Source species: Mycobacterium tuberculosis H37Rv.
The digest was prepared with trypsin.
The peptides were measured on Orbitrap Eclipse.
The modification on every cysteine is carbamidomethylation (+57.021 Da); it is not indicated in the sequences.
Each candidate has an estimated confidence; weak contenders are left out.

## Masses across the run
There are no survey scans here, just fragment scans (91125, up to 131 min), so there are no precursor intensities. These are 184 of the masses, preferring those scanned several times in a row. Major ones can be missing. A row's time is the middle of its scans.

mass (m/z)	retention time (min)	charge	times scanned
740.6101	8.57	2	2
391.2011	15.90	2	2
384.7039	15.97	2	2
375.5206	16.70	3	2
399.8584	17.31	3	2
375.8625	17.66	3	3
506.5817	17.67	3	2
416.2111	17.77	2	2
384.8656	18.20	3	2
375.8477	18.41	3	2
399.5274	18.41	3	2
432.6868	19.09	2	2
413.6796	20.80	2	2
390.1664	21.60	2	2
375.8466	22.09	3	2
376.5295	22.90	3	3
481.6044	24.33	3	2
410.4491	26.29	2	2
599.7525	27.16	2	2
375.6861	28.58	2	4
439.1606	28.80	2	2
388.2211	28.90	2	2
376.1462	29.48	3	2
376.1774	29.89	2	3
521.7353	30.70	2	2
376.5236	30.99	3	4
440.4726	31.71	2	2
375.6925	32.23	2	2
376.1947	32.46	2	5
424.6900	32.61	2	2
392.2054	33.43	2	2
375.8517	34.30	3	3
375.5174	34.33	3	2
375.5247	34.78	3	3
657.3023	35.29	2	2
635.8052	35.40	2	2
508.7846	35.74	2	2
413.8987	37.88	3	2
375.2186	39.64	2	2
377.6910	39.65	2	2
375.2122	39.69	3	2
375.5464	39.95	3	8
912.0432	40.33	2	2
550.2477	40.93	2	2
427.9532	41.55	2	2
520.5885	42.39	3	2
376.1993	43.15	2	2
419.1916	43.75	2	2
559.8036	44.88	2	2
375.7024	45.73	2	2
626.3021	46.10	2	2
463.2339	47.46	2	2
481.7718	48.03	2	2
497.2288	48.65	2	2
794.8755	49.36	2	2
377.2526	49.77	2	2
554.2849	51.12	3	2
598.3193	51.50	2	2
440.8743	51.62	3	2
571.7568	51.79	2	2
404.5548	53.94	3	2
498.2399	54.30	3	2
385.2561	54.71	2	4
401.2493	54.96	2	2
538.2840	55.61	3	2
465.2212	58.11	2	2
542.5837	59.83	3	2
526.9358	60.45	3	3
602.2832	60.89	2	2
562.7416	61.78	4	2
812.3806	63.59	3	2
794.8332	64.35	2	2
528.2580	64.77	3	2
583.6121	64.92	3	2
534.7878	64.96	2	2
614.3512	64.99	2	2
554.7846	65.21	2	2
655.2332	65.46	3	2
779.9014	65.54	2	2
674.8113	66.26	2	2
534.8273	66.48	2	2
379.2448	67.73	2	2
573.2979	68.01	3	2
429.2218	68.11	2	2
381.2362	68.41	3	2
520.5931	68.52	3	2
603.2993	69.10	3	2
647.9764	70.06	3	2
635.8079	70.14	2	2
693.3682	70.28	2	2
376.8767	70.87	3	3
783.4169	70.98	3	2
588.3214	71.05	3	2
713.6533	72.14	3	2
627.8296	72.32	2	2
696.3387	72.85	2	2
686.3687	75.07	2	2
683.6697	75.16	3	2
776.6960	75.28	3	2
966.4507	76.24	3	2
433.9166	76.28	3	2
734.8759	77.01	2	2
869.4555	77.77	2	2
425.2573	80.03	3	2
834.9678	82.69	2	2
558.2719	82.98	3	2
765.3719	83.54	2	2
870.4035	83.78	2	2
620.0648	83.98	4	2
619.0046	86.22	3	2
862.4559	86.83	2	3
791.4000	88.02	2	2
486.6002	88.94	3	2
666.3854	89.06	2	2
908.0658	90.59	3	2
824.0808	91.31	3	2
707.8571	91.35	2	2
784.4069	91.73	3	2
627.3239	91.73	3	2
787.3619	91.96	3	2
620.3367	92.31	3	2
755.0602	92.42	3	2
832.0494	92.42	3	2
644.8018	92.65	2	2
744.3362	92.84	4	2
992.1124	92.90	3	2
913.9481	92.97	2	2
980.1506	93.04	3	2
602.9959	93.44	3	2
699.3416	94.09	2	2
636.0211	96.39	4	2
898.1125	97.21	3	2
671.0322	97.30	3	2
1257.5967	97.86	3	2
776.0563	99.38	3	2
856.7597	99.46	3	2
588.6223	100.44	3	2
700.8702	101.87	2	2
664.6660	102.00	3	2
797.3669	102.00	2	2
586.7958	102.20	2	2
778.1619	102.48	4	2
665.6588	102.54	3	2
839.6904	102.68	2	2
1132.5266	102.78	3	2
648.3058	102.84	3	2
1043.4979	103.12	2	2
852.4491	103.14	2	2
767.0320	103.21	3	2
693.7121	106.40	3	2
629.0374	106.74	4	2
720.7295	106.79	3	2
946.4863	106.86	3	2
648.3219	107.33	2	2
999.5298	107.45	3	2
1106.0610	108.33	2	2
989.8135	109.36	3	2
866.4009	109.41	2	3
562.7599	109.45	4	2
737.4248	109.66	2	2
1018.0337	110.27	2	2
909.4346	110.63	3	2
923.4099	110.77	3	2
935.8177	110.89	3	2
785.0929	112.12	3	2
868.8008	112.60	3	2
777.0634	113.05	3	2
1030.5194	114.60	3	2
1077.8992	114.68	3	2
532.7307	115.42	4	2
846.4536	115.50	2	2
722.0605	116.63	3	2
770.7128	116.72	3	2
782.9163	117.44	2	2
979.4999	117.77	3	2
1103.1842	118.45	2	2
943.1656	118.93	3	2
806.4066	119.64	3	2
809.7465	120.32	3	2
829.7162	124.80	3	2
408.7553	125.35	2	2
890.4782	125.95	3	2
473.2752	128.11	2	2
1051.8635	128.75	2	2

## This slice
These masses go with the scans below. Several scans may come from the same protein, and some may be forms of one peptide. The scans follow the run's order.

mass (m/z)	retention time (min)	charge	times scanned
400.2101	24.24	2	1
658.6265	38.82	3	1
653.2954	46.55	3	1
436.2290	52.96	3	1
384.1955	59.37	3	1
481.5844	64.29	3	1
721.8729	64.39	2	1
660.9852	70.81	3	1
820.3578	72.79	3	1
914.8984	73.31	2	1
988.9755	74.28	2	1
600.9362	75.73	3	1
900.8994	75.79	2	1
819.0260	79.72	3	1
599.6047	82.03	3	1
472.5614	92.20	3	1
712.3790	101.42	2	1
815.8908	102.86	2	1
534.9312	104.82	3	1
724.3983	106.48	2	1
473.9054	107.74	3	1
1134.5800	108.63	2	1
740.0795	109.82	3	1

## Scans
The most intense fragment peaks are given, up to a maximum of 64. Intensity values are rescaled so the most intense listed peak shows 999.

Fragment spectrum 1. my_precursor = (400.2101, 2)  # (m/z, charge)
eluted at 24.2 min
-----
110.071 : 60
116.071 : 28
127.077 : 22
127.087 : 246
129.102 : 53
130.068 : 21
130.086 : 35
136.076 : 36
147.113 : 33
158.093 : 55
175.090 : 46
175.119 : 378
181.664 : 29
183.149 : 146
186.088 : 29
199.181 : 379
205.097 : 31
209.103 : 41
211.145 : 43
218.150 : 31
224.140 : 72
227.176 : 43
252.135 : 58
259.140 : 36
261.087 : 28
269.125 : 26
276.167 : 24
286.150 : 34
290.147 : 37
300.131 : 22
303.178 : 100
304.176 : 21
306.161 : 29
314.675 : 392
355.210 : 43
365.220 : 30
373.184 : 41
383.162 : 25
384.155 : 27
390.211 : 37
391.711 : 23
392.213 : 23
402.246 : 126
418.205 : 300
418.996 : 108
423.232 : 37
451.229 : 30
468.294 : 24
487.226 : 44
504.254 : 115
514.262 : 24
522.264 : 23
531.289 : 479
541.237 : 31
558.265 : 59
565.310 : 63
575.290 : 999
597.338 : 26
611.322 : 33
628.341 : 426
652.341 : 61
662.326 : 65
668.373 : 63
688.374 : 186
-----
Likeliest peptide: MAELHAK
Assignment confidence: probable, 90%
Other contenders: none close
Interpreted peaks: {"110.071": "imm. H", "129.102": "y1-18", "130.086": "y1-17", "147.113": "y1", "175.090": "a2", "218.150": "y2", "355.210": "y3", "468.294": "y4", "597.338": "y5", "668.373": "y6"}

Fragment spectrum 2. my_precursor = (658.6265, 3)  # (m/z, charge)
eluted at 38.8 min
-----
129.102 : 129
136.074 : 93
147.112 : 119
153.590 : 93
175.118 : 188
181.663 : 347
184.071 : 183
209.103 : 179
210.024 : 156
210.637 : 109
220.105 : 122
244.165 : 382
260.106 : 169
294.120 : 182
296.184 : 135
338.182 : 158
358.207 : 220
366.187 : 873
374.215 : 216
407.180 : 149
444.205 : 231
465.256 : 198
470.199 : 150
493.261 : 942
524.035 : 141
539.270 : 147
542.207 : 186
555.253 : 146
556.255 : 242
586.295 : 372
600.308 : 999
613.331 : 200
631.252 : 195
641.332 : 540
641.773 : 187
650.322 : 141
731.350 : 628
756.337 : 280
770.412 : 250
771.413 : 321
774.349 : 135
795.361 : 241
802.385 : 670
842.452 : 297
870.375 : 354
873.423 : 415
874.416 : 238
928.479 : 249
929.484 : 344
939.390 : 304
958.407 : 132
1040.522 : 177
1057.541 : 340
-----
Likeliest peptide: AHTVM[Oxidation]AEGGCAAAMGNANPK
Assignment confidence: confident, 99%
Other contenders: none close
Interpreted peaks: {"129.102": "y1-18", "147.112": "y1", "209.103": "b2", "244.165": "y2", "260.106": "internal AMG", "338.182": "internal HTV", "358.207": "y3", "407.180": "b8^2", "556.255": "b5", "600.308": "y6", "731.350": "y7", "756.337": "b7", "802.385": "y8", "870.375": "b9", "873.423": "y9"}

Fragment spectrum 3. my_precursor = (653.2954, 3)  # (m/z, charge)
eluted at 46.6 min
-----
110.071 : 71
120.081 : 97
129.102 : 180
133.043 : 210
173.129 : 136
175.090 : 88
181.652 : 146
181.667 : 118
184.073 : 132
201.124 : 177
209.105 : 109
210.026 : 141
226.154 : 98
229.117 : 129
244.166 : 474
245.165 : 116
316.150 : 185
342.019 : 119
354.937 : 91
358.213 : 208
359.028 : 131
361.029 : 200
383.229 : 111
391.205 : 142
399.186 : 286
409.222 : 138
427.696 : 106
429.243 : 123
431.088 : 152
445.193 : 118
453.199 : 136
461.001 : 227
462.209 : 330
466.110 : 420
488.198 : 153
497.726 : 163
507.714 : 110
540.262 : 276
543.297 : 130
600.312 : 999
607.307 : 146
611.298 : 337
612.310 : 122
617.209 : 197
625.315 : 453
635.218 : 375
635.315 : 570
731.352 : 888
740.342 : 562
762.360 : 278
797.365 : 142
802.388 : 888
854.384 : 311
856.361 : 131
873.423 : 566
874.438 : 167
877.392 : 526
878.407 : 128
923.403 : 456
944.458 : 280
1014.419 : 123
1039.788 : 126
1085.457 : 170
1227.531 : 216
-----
Compared with scan 2, this peptide measures about 15.99 Da lighter. Shared peaks include that scan's b2, y2, y3, y6, y7, y8 and y9. Moved by the same mass, divided by the ion's charge: scan 2's b5 to 540.262, b7 to 740.342, b8^2 to 399.186, b9 to 854.384.
Likeliest peptide: AHTVMAEGGCAAAMGNANPK
Assignment confidence: confident, 99%
Other contenders: none close
Interpreted peaks: {"110.071": "imm. H", "129.102": "y1-18", "133.043": "imm. C(cam)", "173.129": "internal TV-28", "201.124": "internal TV", "209.105": "b2", "226.154": "y2-18", "244.166": "y2", "358.213": "y3", "391.205": "b4-18", "399.186": "b8^2", "409.222": "b4", "427.696": "b9^2", "429.243": "y4", "507.714": "b10^2", "540.262": "b5", "543.297": "y5", "600.312": "y6", "611.298": "b6", "731.352": "y7", "740.342": "b7", "797.365": "b8", "802.388": "y8", "854.384": "b9", "873.423": "y9", "944.458": "y10", "1014.419": "b10", "1085.457": "b11", "1227.531": "b13"}

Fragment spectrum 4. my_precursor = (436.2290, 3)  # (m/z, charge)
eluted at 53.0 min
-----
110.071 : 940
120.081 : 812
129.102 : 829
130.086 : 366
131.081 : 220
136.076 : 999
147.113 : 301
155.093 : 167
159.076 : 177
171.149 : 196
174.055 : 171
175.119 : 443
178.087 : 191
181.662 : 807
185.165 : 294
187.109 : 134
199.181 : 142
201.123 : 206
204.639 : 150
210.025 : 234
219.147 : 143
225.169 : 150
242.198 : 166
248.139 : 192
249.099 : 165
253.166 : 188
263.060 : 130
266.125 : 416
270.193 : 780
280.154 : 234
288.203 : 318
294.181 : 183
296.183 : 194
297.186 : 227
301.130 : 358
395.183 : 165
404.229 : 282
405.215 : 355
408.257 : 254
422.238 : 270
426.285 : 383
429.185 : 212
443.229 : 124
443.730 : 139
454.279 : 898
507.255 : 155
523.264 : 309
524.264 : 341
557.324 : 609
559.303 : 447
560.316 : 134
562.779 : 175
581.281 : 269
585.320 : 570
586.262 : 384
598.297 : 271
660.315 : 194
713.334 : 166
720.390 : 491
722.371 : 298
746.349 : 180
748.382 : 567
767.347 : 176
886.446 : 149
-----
Likeliest peptide: RLPSMYHQFK
Assignment confidence: confident, 99%
Other contenders: none close
Interpreted peaks: {"110.071": "imm. H", "120.081": "imm. F", "129.102": "y1-18", "130.086": "y1-17", "136.076": "imm. Y", "147.113": "y1", "175.119": "b3-18^2", "242.198": "a2", "253.166": "b2-17", "266.125": "internal HQ", "270.193": "b2", "280.154": "y4^2", "294.181": "y2", "301.130": "internal YH", "404.229": "y3-18", "405.215": "y3-17", "422.238": "y3", "426.285": "a4", "443.229": "b7^2", "443.730": "b7^2 M+1", "454.279": "b4", "507.255": "b8^2", "557.324": "a5", "559.303": "y4", "585.320": "b5", "720.390": "a6", "722.371": "y5", "748.382": "b6"}

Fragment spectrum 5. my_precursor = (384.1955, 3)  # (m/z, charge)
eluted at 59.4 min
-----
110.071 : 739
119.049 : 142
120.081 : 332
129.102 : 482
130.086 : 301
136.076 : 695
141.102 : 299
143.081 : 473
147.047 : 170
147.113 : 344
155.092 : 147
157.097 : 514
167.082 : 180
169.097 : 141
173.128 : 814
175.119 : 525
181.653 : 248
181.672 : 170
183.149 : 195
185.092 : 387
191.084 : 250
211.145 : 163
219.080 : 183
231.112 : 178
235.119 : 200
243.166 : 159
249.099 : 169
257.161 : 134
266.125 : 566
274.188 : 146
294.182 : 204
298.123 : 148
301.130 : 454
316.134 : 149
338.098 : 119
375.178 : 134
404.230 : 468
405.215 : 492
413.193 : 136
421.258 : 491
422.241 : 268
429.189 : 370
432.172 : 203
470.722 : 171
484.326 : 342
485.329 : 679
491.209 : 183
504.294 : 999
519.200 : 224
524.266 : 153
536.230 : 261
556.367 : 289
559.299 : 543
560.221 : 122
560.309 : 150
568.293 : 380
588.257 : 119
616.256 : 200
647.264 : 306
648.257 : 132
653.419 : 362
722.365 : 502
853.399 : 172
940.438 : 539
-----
Relative to scan 4, the neutral mass is about 156.10 Da lighter. The peaks in common include that scan's y1, y2, y3, y4 and y5.
Likeliest peptide: LPSMYHQFK
Assignment confidence: confident, 99%
Other contenders: none close
Interpreted peaks: {"110.071": "imm. H", "120.081": "imm. F", "129.102": "y1-18", "130.086": "y1-17", "136.076": "imm. Y", "147.113": "y1", "183.149": "a2", "211.145": "b2", "294.182": "y2", "298.123": "internal PSM-18", "316.134": "internal PSM", "404.230": "y3-18", "405.215": "y3-17", "413.193": "internal HQF", "422.241": "y3", "429.189": "internal YHQ", "432.172": "internal MYH", "470.722": "y7^2", "519.200": "internal SMYH", "559.299": "y4", "616.256": "internal PSMYH", "722.365": "y5", "853.399": "y6", "940.438": "y7"}

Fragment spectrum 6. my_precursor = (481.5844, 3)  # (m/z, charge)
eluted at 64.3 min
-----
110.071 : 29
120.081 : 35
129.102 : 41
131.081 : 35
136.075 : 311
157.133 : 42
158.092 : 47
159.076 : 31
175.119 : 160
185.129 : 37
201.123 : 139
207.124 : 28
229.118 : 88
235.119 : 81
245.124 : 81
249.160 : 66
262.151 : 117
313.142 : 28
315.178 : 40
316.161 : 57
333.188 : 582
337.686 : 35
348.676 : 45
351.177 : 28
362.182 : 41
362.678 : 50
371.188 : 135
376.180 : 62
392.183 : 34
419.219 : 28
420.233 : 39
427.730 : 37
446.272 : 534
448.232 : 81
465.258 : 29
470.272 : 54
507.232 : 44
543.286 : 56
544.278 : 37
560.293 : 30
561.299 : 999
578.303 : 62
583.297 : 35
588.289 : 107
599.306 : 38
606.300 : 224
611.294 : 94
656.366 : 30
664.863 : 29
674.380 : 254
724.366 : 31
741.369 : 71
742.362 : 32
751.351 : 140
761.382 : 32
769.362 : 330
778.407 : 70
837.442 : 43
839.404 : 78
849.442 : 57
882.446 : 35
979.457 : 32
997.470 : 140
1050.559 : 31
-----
Likeliest peptide: GTPHGGVYLDIASR
Assignment confidence: confident, 99%
Other contenders: none close
Interpreted peaks: {"110.071": "imm. H", "131.081": "a2", "136.075": "imm. Y", "157.133": "internal IA-28", "158.092": "y1-17", "159.076": "b2", "175.119": "y1", "185.129": "internal IA", "201.123": "internal LD-28", "207.124": "internal PH-28", "229.118": "internal LD", "235.119": "internal PH", "245.124": "y2-17", "262.151": "y2", "315.178": "y3-18", "316.161": "y3-17", "333.188": "y3", "351.177": "internal HGGV", "376.180": "b8-18^2", "392.183": "internal YLD", "446.272": "y4", "448.232": "internal PHGGV", "507.232": "b6", "543.286": "y5-18", "544.278": "y5-17", "561.299": "y5", "578.303": "a7", "588.289": "b7-18", "606.300": "b7", "611.294": "internal PHGGVY", "656.366": "y6-18", "674.380": "y6", "741.369": "a8", "751.351": "b8-18", "769.362": "b8", "837.442": "y7", "882.446": "b9", "979.457": "b10-18", "997.470": "b10", "1050.559": "y10"}

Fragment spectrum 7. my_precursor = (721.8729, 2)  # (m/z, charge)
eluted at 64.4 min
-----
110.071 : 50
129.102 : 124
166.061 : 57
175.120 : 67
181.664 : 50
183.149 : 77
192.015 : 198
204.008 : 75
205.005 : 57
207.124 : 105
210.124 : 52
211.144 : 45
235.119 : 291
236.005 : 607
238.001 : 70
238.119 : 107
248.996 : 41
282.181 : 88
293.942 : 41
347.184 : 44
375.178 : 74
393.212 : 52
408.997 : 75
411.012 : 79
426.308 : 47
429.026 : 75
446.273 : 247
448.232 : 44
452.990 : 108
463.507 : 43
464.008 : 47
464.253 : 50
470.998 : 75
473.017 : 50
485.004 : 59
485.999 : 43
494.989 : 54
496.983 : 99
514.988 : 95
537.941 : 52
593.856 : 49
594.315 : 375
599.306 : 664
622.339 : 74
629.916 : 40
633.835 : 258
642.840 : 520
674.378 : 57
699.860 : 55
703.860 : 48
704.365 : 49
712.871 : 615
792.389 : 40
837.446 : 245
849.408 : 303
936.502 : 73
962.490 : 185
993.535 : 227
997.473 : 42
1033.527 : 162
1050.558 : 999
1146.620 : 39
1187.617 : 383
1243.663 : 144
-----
The same neutral mass as scan 6, at another charge and at about the same time. The peaks in common include that scan's b10, y1, y4, y6, y7 and y10.
Likeliest peptide: GTPHGGVYLDIASR
Assignment confidence: confident, 99%
Other contenders: none close
Interpreted peaks: {"110.071": "imm. H", "175.120": "y1", "207.124": "internal PH-28", "235.119": "internal PH", "238.119": "b3-18", "375.178": "b4-18", "446.273": "y4", "448.232": "internal PHGGV", "594.315": "y11^2", "633.835": "y12-18^2", "642.840": "y12^2", "674.378": "y6", "712.871": "p-18^2", "837.446": "y7", "993.535": "y9", "997.473": "b10", "1033.527": "y10-17", "1050.558": "y10", "1187.617": "y11"}

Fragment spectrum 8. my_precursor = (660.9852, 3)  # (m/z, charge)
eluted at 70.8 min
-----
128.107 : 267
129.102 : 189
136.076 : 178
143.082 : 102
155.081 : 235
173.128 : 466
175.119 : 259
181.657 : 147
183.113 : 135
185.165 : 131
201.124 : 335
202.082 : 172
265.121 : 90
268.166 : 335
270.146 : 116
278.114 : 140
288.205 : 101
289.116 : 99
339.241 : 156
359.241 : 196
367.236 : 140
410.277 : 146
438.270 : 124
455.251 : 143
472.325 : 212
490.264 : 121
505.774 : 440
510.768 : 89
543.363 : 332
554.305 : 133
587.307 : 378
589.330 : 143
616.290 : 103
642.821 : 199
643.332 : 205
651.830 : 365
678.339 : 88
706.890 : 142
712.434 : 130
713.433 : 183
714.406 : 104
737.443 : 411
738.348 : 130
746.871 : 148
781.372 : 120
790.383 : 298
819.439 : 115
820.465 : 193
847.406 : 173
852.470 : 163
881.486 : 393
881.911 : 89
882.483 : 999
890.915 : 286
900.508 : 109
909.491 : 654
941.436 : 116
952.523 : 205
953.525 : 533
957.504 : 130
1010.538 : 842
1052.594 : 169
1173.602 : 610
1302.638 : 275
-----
Likeliest peptide: VTSNSW[Trp->Kynurenin]EYTGDGHALALR
Assignment confidence: probable, 90%
Other contenders: none close
Interpreted peaks: {"136.076": "imm. Y", "173.128": "a2", "175.119": "y1", "183.113": "b2-18", "201.124": "b2", "202.082": "internal SN", "265.121": "internal YT", "270.146": "b3-18", "278.114": "internal SW[Trp->Kynurenin]", "288.205": "y2", "289.116": "internal SNS", "359.241": "y3", "455.251": "y9^2", "472.325": "y4", "505.774": "y10^2", "543.363": "y5", "587.307": "y11^2", "642.821": "y12-18^2", "651.830": "y12^2", "737.443": "y7", "738.348": "y13-17^2", "746.871": "y13^2", "781.372": "y14-18^2", "790.383": "y14^2", "847.406": "y15^2", "852.470": "y8", "881.911": "y16-18^2", "890.915": "y16^2", "909.491": "y9", "941.436": "y17^2", "1010.538": "y10", "1173.602": "y11", "1302.638": "y12"}

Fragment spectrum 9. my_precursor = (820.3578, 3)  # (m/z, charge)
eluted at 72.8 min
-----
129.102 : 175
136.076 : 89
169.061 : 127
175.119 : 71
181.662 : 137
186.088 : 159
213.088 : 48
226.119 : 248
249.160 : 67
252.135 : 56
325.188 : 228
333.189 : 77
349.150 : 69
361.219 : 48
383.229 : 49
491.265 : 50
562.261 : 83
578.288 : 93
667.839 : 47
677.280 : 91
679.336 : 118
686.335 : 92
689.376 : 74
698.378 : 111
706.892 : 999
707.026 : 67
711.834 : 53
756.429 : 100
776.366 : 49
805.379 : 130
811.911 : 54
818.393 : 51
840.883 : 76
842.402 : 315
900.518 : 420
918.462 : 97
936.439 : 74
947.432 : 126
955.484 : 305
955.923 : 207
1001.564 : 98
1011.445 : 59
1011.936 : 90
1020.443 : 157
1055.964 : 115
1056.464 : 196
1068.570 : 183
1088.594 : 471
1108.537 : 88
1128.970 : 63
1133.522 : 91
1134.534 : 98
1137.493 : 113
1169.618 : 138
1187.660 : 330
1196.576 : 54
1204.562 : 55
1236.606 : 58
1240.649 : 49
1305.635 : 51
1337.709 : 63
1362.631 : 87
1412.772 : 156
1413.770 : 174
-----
Likeliest peptide: GQYAETEEEADQW[Trp->Kynurenin]LKDNDSAR
Assignment confidence: probable, 90%
Other contenders: none close
Interpreted peaks: {"136.076": "imm. Y", "169.061": "b2-17", "175.119": "y1", "186.088": "b2", "333.189": "y3", "349.150": "b3", "562.261": "y5", "677.280": "y6", "711.834": "y12^2", "776.366": "y13^2", "805.379": "y7", "840.883": "y14^2", "918.462": "y8", "955.923": "y16^2", "1011.445": "y17-18^2", "1011.936": "y17-17^2", "1020.443": "y17^2", "1055.964": "y18^2", "1056.464": "y18^2 M+1", "1108.537": "y9", "1128.970": "y19-17^2", "1137.493": "y19^2", "1236.606": "y10"}

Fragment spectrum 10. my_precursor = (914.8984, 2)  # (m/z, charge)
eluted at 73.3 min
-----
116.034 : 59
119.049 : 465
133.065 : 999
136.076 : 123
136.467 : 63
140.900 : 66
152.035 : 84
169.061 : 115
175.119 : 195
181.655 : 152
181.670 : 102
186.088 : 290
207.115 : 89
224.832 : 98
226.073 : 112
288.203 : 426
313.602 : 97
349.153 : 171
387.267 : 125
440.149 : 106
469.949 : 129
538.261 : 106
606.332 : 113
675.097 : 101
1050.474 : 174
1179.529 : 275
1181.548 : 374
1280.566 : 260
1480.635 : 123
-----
Likeliest peptide: GQYAETEEEADQW[Dioxidation]LK
Assignment confidence: unlikely, 35%
Other contenders: none close
Interpreted peaks: {"136.076": "imm. Y", "169.061": "b2-17", "186.088": "b2", "349.153": "b3", "606.332": "y4", "1050.474": "y8", "1179.529": "y9", "1280.566": "y10", "1480.635": "y12"}

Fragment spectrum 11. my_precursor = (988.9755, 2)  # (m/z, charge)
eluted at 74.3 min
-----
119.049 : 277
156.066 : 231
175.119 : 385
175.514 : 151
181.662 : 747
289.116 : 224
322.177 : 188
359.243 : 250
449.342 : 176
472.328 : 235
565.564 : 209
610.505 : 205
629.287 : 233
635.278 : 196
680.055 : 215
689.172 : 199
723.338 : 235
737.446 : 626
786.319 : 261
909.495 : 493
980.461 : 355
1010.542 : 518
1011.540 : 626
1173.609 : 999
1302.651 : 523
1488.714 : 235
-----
Against scan 8, this peptide measures about 4.00 Da lighter. The peaks in common include that scan's y1, y3, y4, y7, y9, y10, y11 and y12.
Likeliest peptide: VTSNSWEYTGDGHALALR
Assignment confidence: confident, 99%
Other contenders: none close
Interpreted peaks: {"175.119": "y1", "289.116": "internal SNS", "359.243": "y3", "472.328": "y4", "737.446": "y7", "909.495": "y9", "980.461": "p-17^2", "1010.542": "y10", "1011.540": "y10 M+1", "1173.609": "y11", "1302.651": "y12"}

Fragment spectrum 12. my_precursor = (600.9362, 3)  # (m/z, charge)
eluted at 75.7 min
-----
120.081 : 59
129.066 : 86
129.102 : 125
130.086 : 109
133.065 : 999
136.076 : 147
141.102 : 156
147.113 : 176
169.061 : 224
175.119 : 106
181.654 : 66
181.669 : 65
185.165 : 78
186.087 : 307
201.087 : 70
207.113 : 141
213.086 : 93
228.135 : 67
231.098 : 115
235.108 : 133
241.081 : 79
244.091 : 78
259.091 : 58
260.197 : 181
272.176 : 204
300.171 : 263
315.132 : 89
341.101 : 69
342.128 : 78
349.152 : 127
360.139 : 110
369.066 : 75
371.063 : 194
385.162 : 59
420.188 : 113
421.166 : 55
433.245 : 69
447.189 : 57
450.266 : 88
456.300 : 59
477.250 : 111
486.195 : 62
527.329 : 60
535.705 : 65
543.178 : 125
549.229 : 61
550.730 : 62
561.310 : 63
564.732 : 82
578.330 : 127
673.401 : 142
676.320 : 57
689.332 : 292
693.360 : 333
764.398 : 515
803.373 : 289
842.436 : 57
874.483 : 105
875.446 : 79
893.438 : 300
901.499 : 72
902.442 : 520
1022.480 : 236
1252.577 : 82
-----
Compared with scan 9, this peptide measures about 658.26 Da lighter. The peaks in common include scan 9's b2 and b3. Moved by the same mass: scan 9's y7 to 147.113 (y1 here), y8 to 260.197 (y2 here), y9 to 450.266 (y3 here), y10 to 578.330 (y4 here).
Likeliest peptide: GQYAETEEEADQW[Trp->Kynurenin]LK
Assignment confidence: probable, 90%
Other contenders: none close
Interpreted peaks: {"129.102": "y1-18", "130.086": "y1-17", "136.076": "imm. Y", "147.113": "y1", "169.061": "b2-17", "186.087": "b2", "260.197": "y2", "315.132": "internal ADQ", "342.128": "internal ETE-18", "349.152": "b3", "360.139": "internal ETE", "420.188": "b4", "433.245": "y3-17", "450.266": "y3", "549.229": "b5", "561.310": "y4-17", "578.330": "y4", "693.360": "y5", "764.398": "y6", "893.438": "y7", "1022.480": "y8", "1252.577": "y10"}

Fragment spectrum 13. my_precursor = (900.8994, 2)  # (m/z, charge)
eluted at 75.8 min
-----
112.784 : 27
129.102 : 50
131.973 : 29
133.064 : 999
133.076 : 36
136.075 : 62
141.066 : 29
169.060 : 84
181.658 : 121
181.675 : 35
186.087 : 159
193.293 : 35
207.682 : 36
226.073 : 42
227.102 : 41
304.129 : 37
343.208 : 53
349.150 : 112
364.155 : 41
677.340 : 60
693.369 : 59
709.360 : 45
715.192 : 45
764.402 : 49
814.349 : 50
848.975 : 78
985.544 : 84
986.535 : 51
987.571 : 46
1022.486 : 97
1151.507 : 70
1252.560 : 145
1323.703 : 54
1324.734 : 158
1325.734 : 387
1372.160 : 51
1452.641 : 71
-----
The same neutral mass as scan 12, in a different charge state and at about the same time. Shared peaks include that scan's b2, b3, y5, y6, y8 and y10.
Likeliest peptide: GQYAETEEEADQW[Trp->Kynurenin]LK
Assignment confidence: likely, 80%
Other contenders: none close
Interpreted peaks: {"129.102": "y1-18", "136.075": "imm. Y", "169.060": "b2-17", "186.087": "b2", "349.150": "b3", "693.369": "y5", "764.402": "y6", "1022.486": "y8", "1151.507": "y9", "1252.560": "y10", "1452.641": "y12"}

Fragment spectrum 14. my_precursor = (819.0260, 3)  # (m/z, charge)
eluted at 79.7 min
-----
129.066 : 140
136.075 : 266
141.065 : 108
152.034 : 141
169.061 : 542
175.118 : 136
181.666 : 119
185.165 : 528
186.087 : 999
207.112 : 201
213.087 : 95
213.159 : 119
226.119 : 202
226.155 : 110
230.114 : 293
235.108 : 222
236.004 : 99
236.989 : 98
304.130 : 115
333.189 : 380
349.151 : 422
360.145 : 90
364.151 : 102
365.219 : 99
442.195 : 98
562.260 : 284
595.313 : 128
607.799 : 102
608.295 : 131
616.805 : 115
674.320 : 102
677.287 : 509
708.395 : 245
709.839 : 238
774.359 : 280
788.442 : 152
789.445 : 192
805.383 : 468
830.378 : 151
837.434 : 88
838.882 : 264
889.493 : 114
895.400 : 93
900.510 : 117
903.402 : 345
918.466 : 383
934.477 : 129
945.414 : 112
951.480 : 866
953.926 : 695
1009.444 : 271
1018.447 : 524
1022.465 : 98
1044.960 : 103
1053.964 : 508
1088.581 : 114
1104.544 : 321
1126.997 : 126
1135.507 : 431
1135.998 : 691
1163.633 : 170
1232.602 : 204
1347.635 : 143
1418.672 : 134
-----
Relative to scan 9, this peptide measures about 4.00 Da lighter. The peaks in common include that scan's b2, b3, y1, y3, y5, y6, y7 and y8. Shifted by that mass, divided by the ion's charge: scan 9's y9 to 1104.544, y10 to 1232.602, y12^2 to 709.839, y13^2 to 774.359, y14^2 to 838.882.
Likeliest peptide: GQYAETEEEADQWLKDNDSAR
Assignment confidence: confident, 99%
Other contenders: none close
Interpreted peaks: {"136.075": "imm. Y", "169.061": "b2-17", "175.118": "y1", "186.087": "b2", "207.112": "internal YA-28", "235.108": "internal YA", "333.189": "y3", "349.151": "b3", "364.151": "internal YAE", "562.260": "y5", "607.799": "y10-18^2", "608.295": "y10-17^2", "616.805": "y10^2", "674.320": "y11^2", "677.287": "y6", "709.839": "y12^2", "774.359": "y13^2", "805.383": "y7", "838.882": "y14^2", "903.402": "y15^2", "918.466": "y8", "945.414": "y16-17^2", "953.926": "y16^2", "1009.444": "y17-18^2", "1018.447": "y17^2", "1044.960": "y18-18^2", "1053.964": "y18^2", "1104.544": "y9", "1135.507": "y19^2", "1232.602": "y10", "1347.635": "y11", "1418.672": "y12"}

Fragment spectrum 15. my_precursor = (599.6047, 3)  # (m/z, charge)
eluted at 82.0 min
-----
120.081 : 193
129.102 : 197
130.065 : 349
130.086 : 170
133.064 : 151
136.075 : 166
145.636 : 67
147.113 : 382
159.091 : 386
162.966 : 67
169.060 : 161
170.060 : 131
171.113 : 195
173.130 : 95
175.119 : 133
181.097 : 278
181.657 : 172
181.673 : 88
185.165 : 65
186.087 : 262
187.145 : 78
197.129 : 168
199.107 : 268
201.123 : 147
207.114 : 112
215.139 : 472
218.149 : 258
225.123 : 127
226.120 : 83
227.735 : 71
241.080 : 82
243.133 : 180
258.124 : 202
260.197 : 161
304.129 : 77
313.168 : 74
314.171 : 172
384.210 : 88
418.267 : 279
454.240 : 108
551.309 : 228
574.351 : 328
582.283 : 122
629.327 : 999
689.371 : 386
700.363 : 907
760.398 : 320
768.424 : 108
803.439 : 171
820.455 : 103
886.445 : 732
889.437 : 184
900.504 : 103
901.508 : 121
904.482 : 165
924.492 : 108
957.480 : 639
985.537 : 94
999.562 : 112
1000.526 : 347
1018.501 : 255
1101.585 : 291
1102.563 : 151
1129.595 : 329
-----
Against scan 12, the neutral mass is about 3.99 Da lighter. Shared peaks include that scan's b2, y1 and y2. Moved by the same mass: that scan's y6 to 760.398, y7 to 889.437.
Likeliest peptide: GQYAETEEEADQWLK
Assignment confidence: confident, 99%
Other contenders: none close
Interpreted peaks: {"129.102": "y1-18", "130.086": "y1-17", "136.075": "imm. Y", "147.113": "y1", "159.091": "imm. W", "169.060": "b2-17", "186.087": "b2", "260.197": "y2", "760.398": "y6", "889.437": "y7"}
Further peaks fit a co-eluting peptide: ELAWAPDEIR (2+), giving y1 175.119, b2 243.133, b3 314.171, y5 629.327, y6 700.363, y7 886.445, y8 957.480

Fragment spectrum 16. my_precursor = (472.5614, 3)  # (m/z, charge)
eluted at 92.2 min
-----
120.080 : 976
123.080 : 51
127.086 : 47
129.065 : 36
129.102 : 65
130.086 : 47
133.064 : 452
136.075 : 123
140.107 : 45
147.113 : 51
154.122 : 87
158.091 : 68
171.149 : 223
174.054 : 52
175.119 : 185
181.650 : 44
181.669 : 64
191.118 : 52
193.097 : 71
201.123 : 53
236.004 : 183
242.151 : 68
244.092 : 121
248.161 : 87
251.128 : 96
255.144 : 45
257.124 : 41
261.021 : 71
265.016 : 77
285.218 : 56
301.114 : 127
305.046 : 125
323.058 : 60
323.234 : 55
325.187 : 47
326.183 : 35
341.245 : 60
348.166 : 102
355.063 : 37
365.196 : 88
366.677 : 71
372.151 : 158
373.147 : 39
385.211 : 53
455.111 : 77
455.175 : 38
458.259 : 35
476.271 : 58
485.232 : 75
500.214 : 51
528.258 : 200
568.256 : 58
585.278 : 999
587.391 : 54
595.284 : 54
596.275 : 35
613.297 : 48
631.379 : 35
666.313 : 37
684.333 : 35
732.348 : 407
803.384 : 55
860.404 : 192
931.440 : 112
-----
Likeliest peptide: DQGAIAGAFGYW[Trp->Kynurenin]R
Assignment confidence: probable, 90%
Other contenders: none close
Interpreted peaks: {"120.080": "imm. F", "129.065": "internal GA", "136.075": "imm. Y", "158.091": "y1-17", "175.119": "y1", "242.151": "internal GAI", "244.092": "b2", "257.124": "internal QGA", "301.114": "b3", "348.166": "y2-17", "365.196": "y2", "366.677": "y5^2", "372.151": "b4", "485.232": "b5", "528.258": "y3", "568.256": "y4-17", "585.278": "y4", "595.284": "b7-18", "596.275": "b7-17", "613.297": "b7", "666.313": "b8-18", "684.333": "b8", "732.348": "y5", "803.384": "y6", "860.404": "y7", "931.440": "y8"}

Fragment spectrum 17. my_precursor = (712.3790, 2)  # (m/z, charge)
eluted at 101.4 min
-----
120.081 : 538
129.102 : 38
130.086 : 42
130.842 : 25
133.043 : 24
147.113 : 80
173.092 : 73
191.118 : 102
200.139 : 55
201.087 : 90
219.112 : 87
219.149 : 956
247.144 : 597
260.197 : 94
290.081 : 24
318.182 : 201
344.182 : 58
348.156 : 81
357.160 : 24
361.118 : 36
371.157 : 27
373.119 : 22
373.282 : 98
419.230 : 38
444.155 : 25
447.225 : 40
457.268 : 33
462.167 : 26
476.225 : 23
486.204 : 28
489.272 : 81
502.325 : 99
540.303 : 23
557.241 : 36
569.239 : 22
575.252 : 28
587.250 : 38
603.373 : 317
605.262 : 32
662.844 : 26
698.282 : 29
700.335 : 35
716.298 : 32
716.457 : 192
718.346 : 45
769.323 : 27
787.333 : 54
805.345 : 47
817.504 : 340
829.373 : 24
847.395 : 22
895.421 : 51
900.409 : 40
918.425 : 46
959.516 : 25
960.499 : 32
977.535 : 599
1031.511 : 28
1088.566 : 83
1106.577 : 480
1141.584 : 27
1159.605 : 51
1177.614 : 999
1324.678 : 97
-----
Likeliest peptide: VFAECTITELLK
Assignment confidence: confident, 99%
Other contenders: none close
Interpreted peaks: {"120.081": "imm. F", "129.102": "y1-18", "130.086": "y1-17", "133.043": "imm. C(cam)", "147.113": "y1", "173.092": "internal AE-28", "191.118": "internal FA-28", "201.087": "internal AE", "219.112": "internal FA", "219.149": "a2", "247.144": "b2", "260.197": "y2", "290.081": "internal EC", "318.182": "b3", "344.182": "internal ITE", "348.156": "internal FAE", "361.118": "internal AEC", "373.282": "y3", "419.230": "a4", "447.225": "b4", "457.268": "internal ITEL", "462.167": "internal AECT", "489.272": "y8^2", "502.325": "y4", "603.373": "y5", "662.844": "y11^2", "716.457": "y6", "817.504": "y7", "959.516": "y8-18", "977.535": "y8", "1088.566": "y9-18", "1106.577": "y9", "1159.605": "y10-18", "1177.614": "y10", "1324.678": "y11"}

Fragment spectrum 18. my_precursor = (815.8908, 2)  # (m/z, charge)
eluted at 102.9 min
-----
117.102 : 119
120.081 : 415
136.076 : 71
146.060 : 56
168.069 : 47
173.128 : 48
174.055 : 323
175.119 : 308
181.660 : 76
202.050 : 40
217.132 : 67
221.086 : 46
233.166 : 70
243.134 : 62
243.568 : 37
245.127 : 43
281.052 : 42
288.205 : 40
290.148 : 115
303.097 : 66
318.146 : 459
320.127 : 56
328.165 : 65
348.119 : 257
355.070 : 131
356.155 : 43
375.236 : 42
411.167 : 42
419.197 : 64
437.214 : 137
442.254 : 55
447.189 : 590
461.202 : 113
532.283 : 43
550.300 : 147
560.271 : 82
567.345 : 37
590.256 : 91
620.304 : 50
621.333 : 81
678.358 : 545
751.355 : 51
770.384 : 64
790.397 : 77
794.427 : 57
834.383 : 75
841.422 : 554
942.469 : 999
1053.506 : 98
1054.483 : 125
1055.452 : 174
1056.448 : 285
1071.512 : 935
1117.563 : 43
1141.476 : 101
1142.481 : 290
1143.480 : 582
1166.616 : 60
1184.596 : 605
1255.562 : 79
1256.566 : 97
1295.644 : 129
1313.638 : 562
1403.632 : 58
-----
Likeliest peptide: VW[Dioxidation]ELETYGALFDR
Assignment confidence: probable, 90%
Other contenders: none close
Interpreted peaks: {"120.081": "imm. F", "136.076": "imm. Y", "175.119": "y1", "243.134": "internal EL", "290.148": "y2", "318.146": "b2", "320.127": "internal W[Dioxidation]E-28", "348.119": "internal W[Dioxidation]E", "419.197": "a3", "437.214": "y3", "447.189": "b3", "461.202": "internal W[Dioxidation]EL", "550.300": "y4", "560.271": "b4", "621.333": "y5", "678.358": "y6", "841.422": "y7", "942.469": "y8", "1053.506": "y9-18", "1054.483": "y9-17", "1071.512": "y9", "1184.596": "y10", "1313.638": "y11"}

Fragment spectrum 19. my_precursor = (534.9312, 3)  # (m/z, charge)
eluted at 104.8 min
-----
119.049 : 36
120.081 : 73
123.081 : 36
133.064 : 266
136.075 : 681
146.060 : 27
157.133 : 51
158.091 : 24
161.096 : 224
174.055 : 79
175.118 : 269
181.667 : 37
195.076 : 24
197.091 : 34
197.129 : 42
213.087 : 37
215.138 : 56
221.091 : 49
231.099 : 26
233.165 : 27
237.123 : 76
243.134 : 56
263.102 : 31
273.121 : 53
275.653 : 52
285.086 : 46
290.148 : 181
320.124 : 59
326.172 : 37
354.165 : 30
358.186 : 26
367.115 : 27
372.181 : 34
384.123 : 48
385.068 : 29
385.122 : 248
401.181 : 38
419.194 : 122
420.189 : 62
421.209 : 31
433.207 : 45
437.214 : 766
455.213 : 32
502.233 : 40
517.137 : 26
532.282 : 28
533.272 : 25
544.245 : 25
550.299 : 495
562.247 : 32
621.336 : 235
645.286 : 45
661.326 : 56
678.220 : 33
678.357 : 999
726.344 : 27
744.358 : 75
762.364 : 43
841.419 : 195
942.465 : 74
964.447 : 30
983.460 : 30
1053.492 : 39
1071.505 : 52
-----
Compared with scan 18, this peptide measures about 28.00 Da lighter. The peaks in common include that scan's y1, y3, y4, y5, y6, y7, y8 and y9. Shifted by that mass: that scan's b2 to 290.148, b3 to 419.194, b4 to 532.282.
Likeliest peptide: VW[Trp->Kynurenin]ELETYGALFDR
Assignment confidence: probable, 85%
Other contenders: none close
Interpreted peaks: {"120.081": "imm. F", "136.075": "imm. Y", "158.091": "y1-17", "175.118": "y1", "213.087": "internal ET-18", "215.138": "internal EL-28", "221.091": "internal YG", "231.099": "internal ET", "243.134": "internal EL", "263.102": "internal FD", "273.121": "y2-17", "275.653": "y4^2", "290.148": "b2", "320.124": "internal W[Trp->Kynurenin]E", "401.181": "b3-18", "419.194": "b3", "420.189": "y3-17", "421.209": "y7^2", "433.207": "internal W[Trp->Kynurenin]EL", "437.214": "y3", "532.282": "b4", "533.272": "y4-17", "550.299": "y4", "562.247": "internal W[Trp->Kynurenin]ELE", "621.336": "y5", "661.326": "b5", "678.357": "y6", "744.358": "b6-18", "762.364": "b6", "841.419": "y7", "942.465": "y8", "964.447": "b8-18", "1053.492": "b9", "1071.505": "y9"}

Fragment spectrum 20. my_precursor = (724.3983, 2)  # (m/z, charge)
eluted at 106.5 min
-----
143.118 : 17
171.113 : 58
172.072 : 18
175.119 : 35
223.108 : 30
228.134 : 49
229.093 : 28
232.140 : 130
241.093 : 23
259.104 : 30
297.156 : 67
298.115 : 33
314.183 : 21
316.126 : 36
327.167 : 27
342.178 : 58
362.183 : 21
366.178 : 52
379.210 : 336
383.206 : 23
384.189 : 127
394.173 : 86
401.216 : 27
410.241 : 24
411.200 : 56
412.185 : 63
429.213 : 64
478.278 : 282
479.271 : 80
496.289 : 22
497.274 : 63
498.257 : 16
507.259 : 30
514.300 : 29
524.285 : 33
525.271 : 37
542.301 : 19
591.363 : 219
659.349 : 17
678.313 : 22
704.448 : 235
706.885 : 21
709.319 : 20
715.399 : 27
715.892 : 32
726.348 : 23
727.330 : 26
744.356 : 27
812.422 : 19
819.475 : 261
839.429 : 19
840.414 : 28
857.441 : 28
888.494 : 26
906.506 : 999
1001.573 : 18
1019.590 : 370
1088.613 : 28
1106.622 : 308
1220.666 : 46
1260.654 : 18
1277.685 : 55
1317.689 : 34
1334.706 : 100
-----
Likeliest peptide: LGGNSLSDLLVFGR
Assignment confidence: confident, 99%
Other contenders: none close
Interpreted peaks: {"143.118": "a2", "171.113": "b2", "172.072": "internal GN", "175.119": "y1", "228.134": "b3", "229.093": "internal GGN", "232.140": "y2", "241.093": "internal GNS-18", "259.104": "internal GNS", "314.183": "a4", "316.126": "internal GGNS", "342.178": "b4", "362.183": "y3-17", "379.210": "y3", "401.216": "a5", "410.241": "y7^2", "411.200": "b5-18", "412.185": "b5-17", "429.213": "b5", "478.278": "y4", "524.285": "b6-18", "525.271": "b6-17", "591.363": "y5", "659.349": "y13-17^2", "704.448": "y6", "715.399": "p-18^2", "715.892": "p-17^2", "726.348": "b8-18", "727.330": "b8-17", "744.356": "b8", "819.475": "y7", "839.429": "b9-18", "840.414": "b9-17", "857.441": "b9", "888.494": "y8-18", "906.506": "y8", "1001.573": "y9-18", "1019.590": "y9", "1088.613": "y10-18", "1106.622": "y10", "1220.666": "y11", "1260.654": "y12-17", "1277.685": "y12", "1317.689": "y13-17", "1334.706": "y13"}

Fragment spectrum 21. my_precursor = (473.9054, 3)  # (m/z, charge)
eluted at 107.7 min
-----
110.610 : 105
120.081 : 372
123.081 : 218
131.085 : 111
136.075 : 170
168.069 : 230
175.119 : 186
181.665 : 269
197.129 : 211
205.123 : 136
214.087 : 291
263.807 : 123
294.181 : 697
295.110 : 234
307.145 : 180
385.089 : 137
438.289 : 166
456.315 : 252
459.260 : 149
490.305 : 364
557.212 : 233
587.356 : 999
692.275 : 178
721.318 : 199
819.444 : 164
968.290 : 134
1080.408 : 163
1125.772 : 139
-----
Likeliest peptide: FM[Oxidation]FDYIPPVFK
Assignment confidence: confident, 99%
Other contenders: none close
Interpreted peaks: {"120.081": "imm. F", "136.075": "imm. Y", "197.129": "y3^2", "294.181": "y2", "295.110": "b2", "490.305": "y4", "557.212": "b4", "587.356": "y5"}

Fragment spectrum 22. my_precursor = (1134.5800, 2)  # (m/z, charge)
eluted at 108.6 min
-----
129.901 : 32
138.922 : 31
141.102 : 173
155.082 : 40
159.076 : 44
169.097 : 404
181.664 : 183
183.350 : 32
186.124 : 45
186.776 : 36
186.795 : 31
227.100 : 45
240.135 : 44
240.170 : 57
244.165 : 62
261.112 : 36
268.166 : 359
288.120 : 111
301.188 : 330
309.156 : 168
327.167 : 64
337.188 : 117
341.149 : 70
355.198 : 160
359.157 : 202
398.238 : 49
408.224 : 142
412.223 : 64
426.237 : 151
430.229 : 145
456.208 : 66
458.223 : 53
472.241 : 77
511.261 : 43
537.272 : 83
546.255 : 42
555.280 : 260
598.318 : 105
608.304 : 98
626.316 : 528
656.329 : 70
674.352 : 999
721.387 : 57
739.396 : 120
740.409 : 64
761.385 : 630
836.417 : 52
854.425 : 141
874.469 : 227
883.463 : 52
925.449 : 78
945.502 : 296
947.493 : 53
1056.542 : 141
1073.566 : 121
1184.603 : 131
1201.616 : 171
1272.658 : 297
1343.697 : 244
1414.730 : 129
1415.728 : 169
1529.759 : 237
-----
Likeliest peptide: PAVSAEAIDAAAQQALSPFEGPK
Assignment confidence: confident, 99%
Other contenders: none close
Interpreted peaks: {"141.102": "a2", "155.082": "internal GP", "159.076": "internal SA", "169.097": "b2", "240.170": "a3", "244.165": "y2", "268.166": "b3", "288.120": "internal SAE", "301.188": "y3", "337.188": "b4-18", "355.198": "b4", "359.157": "internal SAEA", "398.238": "a5", "408.224": "b5-18", "412.223": "y4-18", "426.237": "b5", "430.229": "y4", "537.272": "b6-18", "555.280": "b6", "598.318": "a7", "608.304": "b7-18", "626.316": "b7", "674.352": "y6", "721.387": "b8-18", "739.396": "b8", "761.385": "y7", "836.417": "b9-18", "854.425": "b9", "874.469": "y8", "945.502": "y9", "1056.542": "y10-17", "1073.566": "y10", "1184.603": "y11-17", "1201.616": "y11", "1272.658": "y12", "1343.697": "y13", "1414.730": "y14", "1415.728": "y14 M+1", "1529.759": "y15"}

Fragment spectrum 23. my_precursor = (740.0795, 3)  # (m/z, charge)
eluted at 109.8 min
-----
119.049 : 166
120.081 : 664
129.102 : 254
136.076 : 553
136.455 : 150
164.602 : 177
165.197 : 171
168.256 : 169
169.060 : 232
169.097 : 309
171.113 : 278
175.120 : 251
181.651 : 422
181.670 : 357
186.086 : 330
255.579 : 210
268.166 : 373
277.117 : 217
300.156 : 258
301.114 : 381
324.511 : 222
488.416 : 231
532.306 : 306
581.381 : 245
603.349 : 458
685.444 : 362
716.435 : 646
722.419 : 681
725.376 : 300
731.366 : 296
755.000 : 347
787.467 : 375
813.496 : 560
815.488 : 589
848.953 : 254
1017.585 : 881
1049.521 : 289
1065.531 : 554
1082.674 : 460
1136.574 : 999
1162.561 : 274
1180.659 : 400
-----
Likeliest peptide: ESGRFIVFEAPAVVLATGGIGK
Assignment confidence: probable, 90%
Other contenders: none close
Interpreted peaks: {"120.081": "imm. F", "129.102": "y1-18", "268.166": "internal PAV", "532.306": "y6", "603.349": "y7", "716.435": "y8", "815.488": "y9", "1065.531": "b9", "1082.674": "y12", "1136.574": "b10"}

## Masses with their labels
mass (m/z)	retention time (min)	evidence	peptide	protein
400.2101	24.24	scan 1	MAELHAK	Probable succinate dehydrogenase [iron-sulfur subunit] (Succinic dehydrogenase) (O53670)
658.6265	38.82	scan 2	AHTVM[Oxidation]AEGGCAAAMGNANPK	Probable succinate dehydrogenase [iron-sulfur subunit] (Succinic dehydrogenase) (O53670)
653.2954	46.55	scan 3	AHTVMAEGGCAAAMGNANPK	Probable succinate dehydrogenase [iron-sulfur subunit] (Succinic dehydrogenase) (O53670)
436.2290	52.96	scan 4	RLPSMYHQFK	Probable succinate dehydrogenase [iron-sulfur subunit] (Succinic dehydrogenase) (O53670)
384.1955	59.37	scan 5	LPSMYHQFK	Probable succinate dehydrogenase [iron-sulfur subunit] (Succinic dehydrogenase) (O53670)
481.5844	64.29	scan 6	GTPHGGVYLDIASR	Probable succinate dehydrogenase [iron-sulfur subunit] (Succinic dehydrogenase) (O53670)
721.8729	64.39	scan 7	GTPHGGVYLDIASR	Probable succinate dehydrogenase [iron-sulfur subunit] (Succinic dehydrogenase) (O53670)
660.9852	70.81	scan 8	VTSNSW[Trp->Kynurenin]EYTGDGHALALR	Probable succinate dehydrogenase [iron-sulfur subunit] (Succinic dehydrogenase) (O53670)
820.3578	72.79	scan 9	GQYAETEEEADQW[Trp->Kynurenin]LKDNDSAR	Probable succinate dehydrogenase [iron-sulfur subunit] (Succinic dehydrogenase) (O53670)
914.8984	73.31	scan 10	GQYAETEEEADQW[Dioxidation]LK (only a guess)	Probable succinate dehydrogenase [iron-sulfur subunit] (Succinic dehydrogenase) (O53670), if the peptide is right
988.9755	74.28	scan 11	VTSNSWEYTGDGHALALR	Probable succinate dehydrogenase [iron-sulfur subunit] (Succinic dehydrogenase) (O53670)
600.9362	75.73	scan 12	GQYAETEEEADQW[Trp->Kynurenin]LK	Probable succinate dehydrogenase [iron-sulfur subunit] (Succinic dehydrogenase) (O53670)
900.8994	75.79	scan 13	GQYAETEEEADQW[Trp->Kynurenin]LK (uncertain)	Probable succinate dehydrogenase [iron-sulfur subunit] (Succinic dehydrogenase) (O53670), if the peptide is right
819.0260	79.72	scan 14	GQYAETEEEADQWLKDNDSAR	Probable succinate dehydrogenase [iron-sulfur subunit] (Succinic dehydrogenase) (O53670)
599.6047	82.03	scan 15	GQYAETEEEADQWLK	Probable succinate dehydrogenase [iron-sulfur subunit] (Succinic dehydrogenase) (O53670)
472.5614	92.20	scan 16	DQGAIAGAFGYW[Trp->Kynurenin]R	Probable succinate dehydrogenase [iron-sulfur subunit] (Succinic dehydrogenase) (O53670)
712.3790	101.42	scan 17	VFAECTITELLK	Probable succinate dehydrogenase [iron-sulfur subunit] (Succinic dehydrogenase) (O53670)
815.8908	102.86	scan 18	VW[Dioxidation]ELETYGALFDR	Probable succinate dehydrogenase [iron-sulfur subunit] (Succinic dehydrogenase) (O53670)
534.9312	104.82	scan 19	VW[Trp->Kynurenin]ELETYGALFDR	Probable succinate dehydrogenase [iron-sulfur subunit] (Succinic dehydrogenase) (O53670)
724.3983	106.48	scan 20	LGGNSLSDLLVFGR	Probable succinate dehydrogenase [iron-sulfur subunit] (Succinic dehydrogenase) (O53670)
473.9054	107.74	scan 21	FM[Oxidation]FDYIPPVFK	Probable succinate dehydrogenase [iron-sulfur subunit] (Succinic dehydrogenase) (O53670)
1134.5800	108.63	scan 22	PAVSAEAIDAAAQQALSPFEGPK	Probable succinate dehydrogenase [iron-sulfur subunit] (Succinic dehydrogenase) (O53670)
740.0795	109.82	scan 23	ESGRFIVFEAPAVVLATGGIGK	Probable succinate dehydrogenase [iron-sulfur subunit] (Succinic dehydrogenase) (O53670)

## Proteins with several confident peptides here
- Scans 1, 2, 3, 4, 5, 6, 7, 8, 9, 11, 12, 14, 15, 16, 17, 18, 19, 20, 21, 22 and 23: 15 peptides of Probable succinate dehydrogenase [iron-sulfur subunit] (Succinic dehydrogenase) (Rv0248c, O53670). These scans cover residues 45-64, 86-92, 98-110, 168-214, 218-235, 283-314, 338-351, 360-369, 424-437 and 454-476 of its 646 residues. Scans 10 and 13 may belong here too.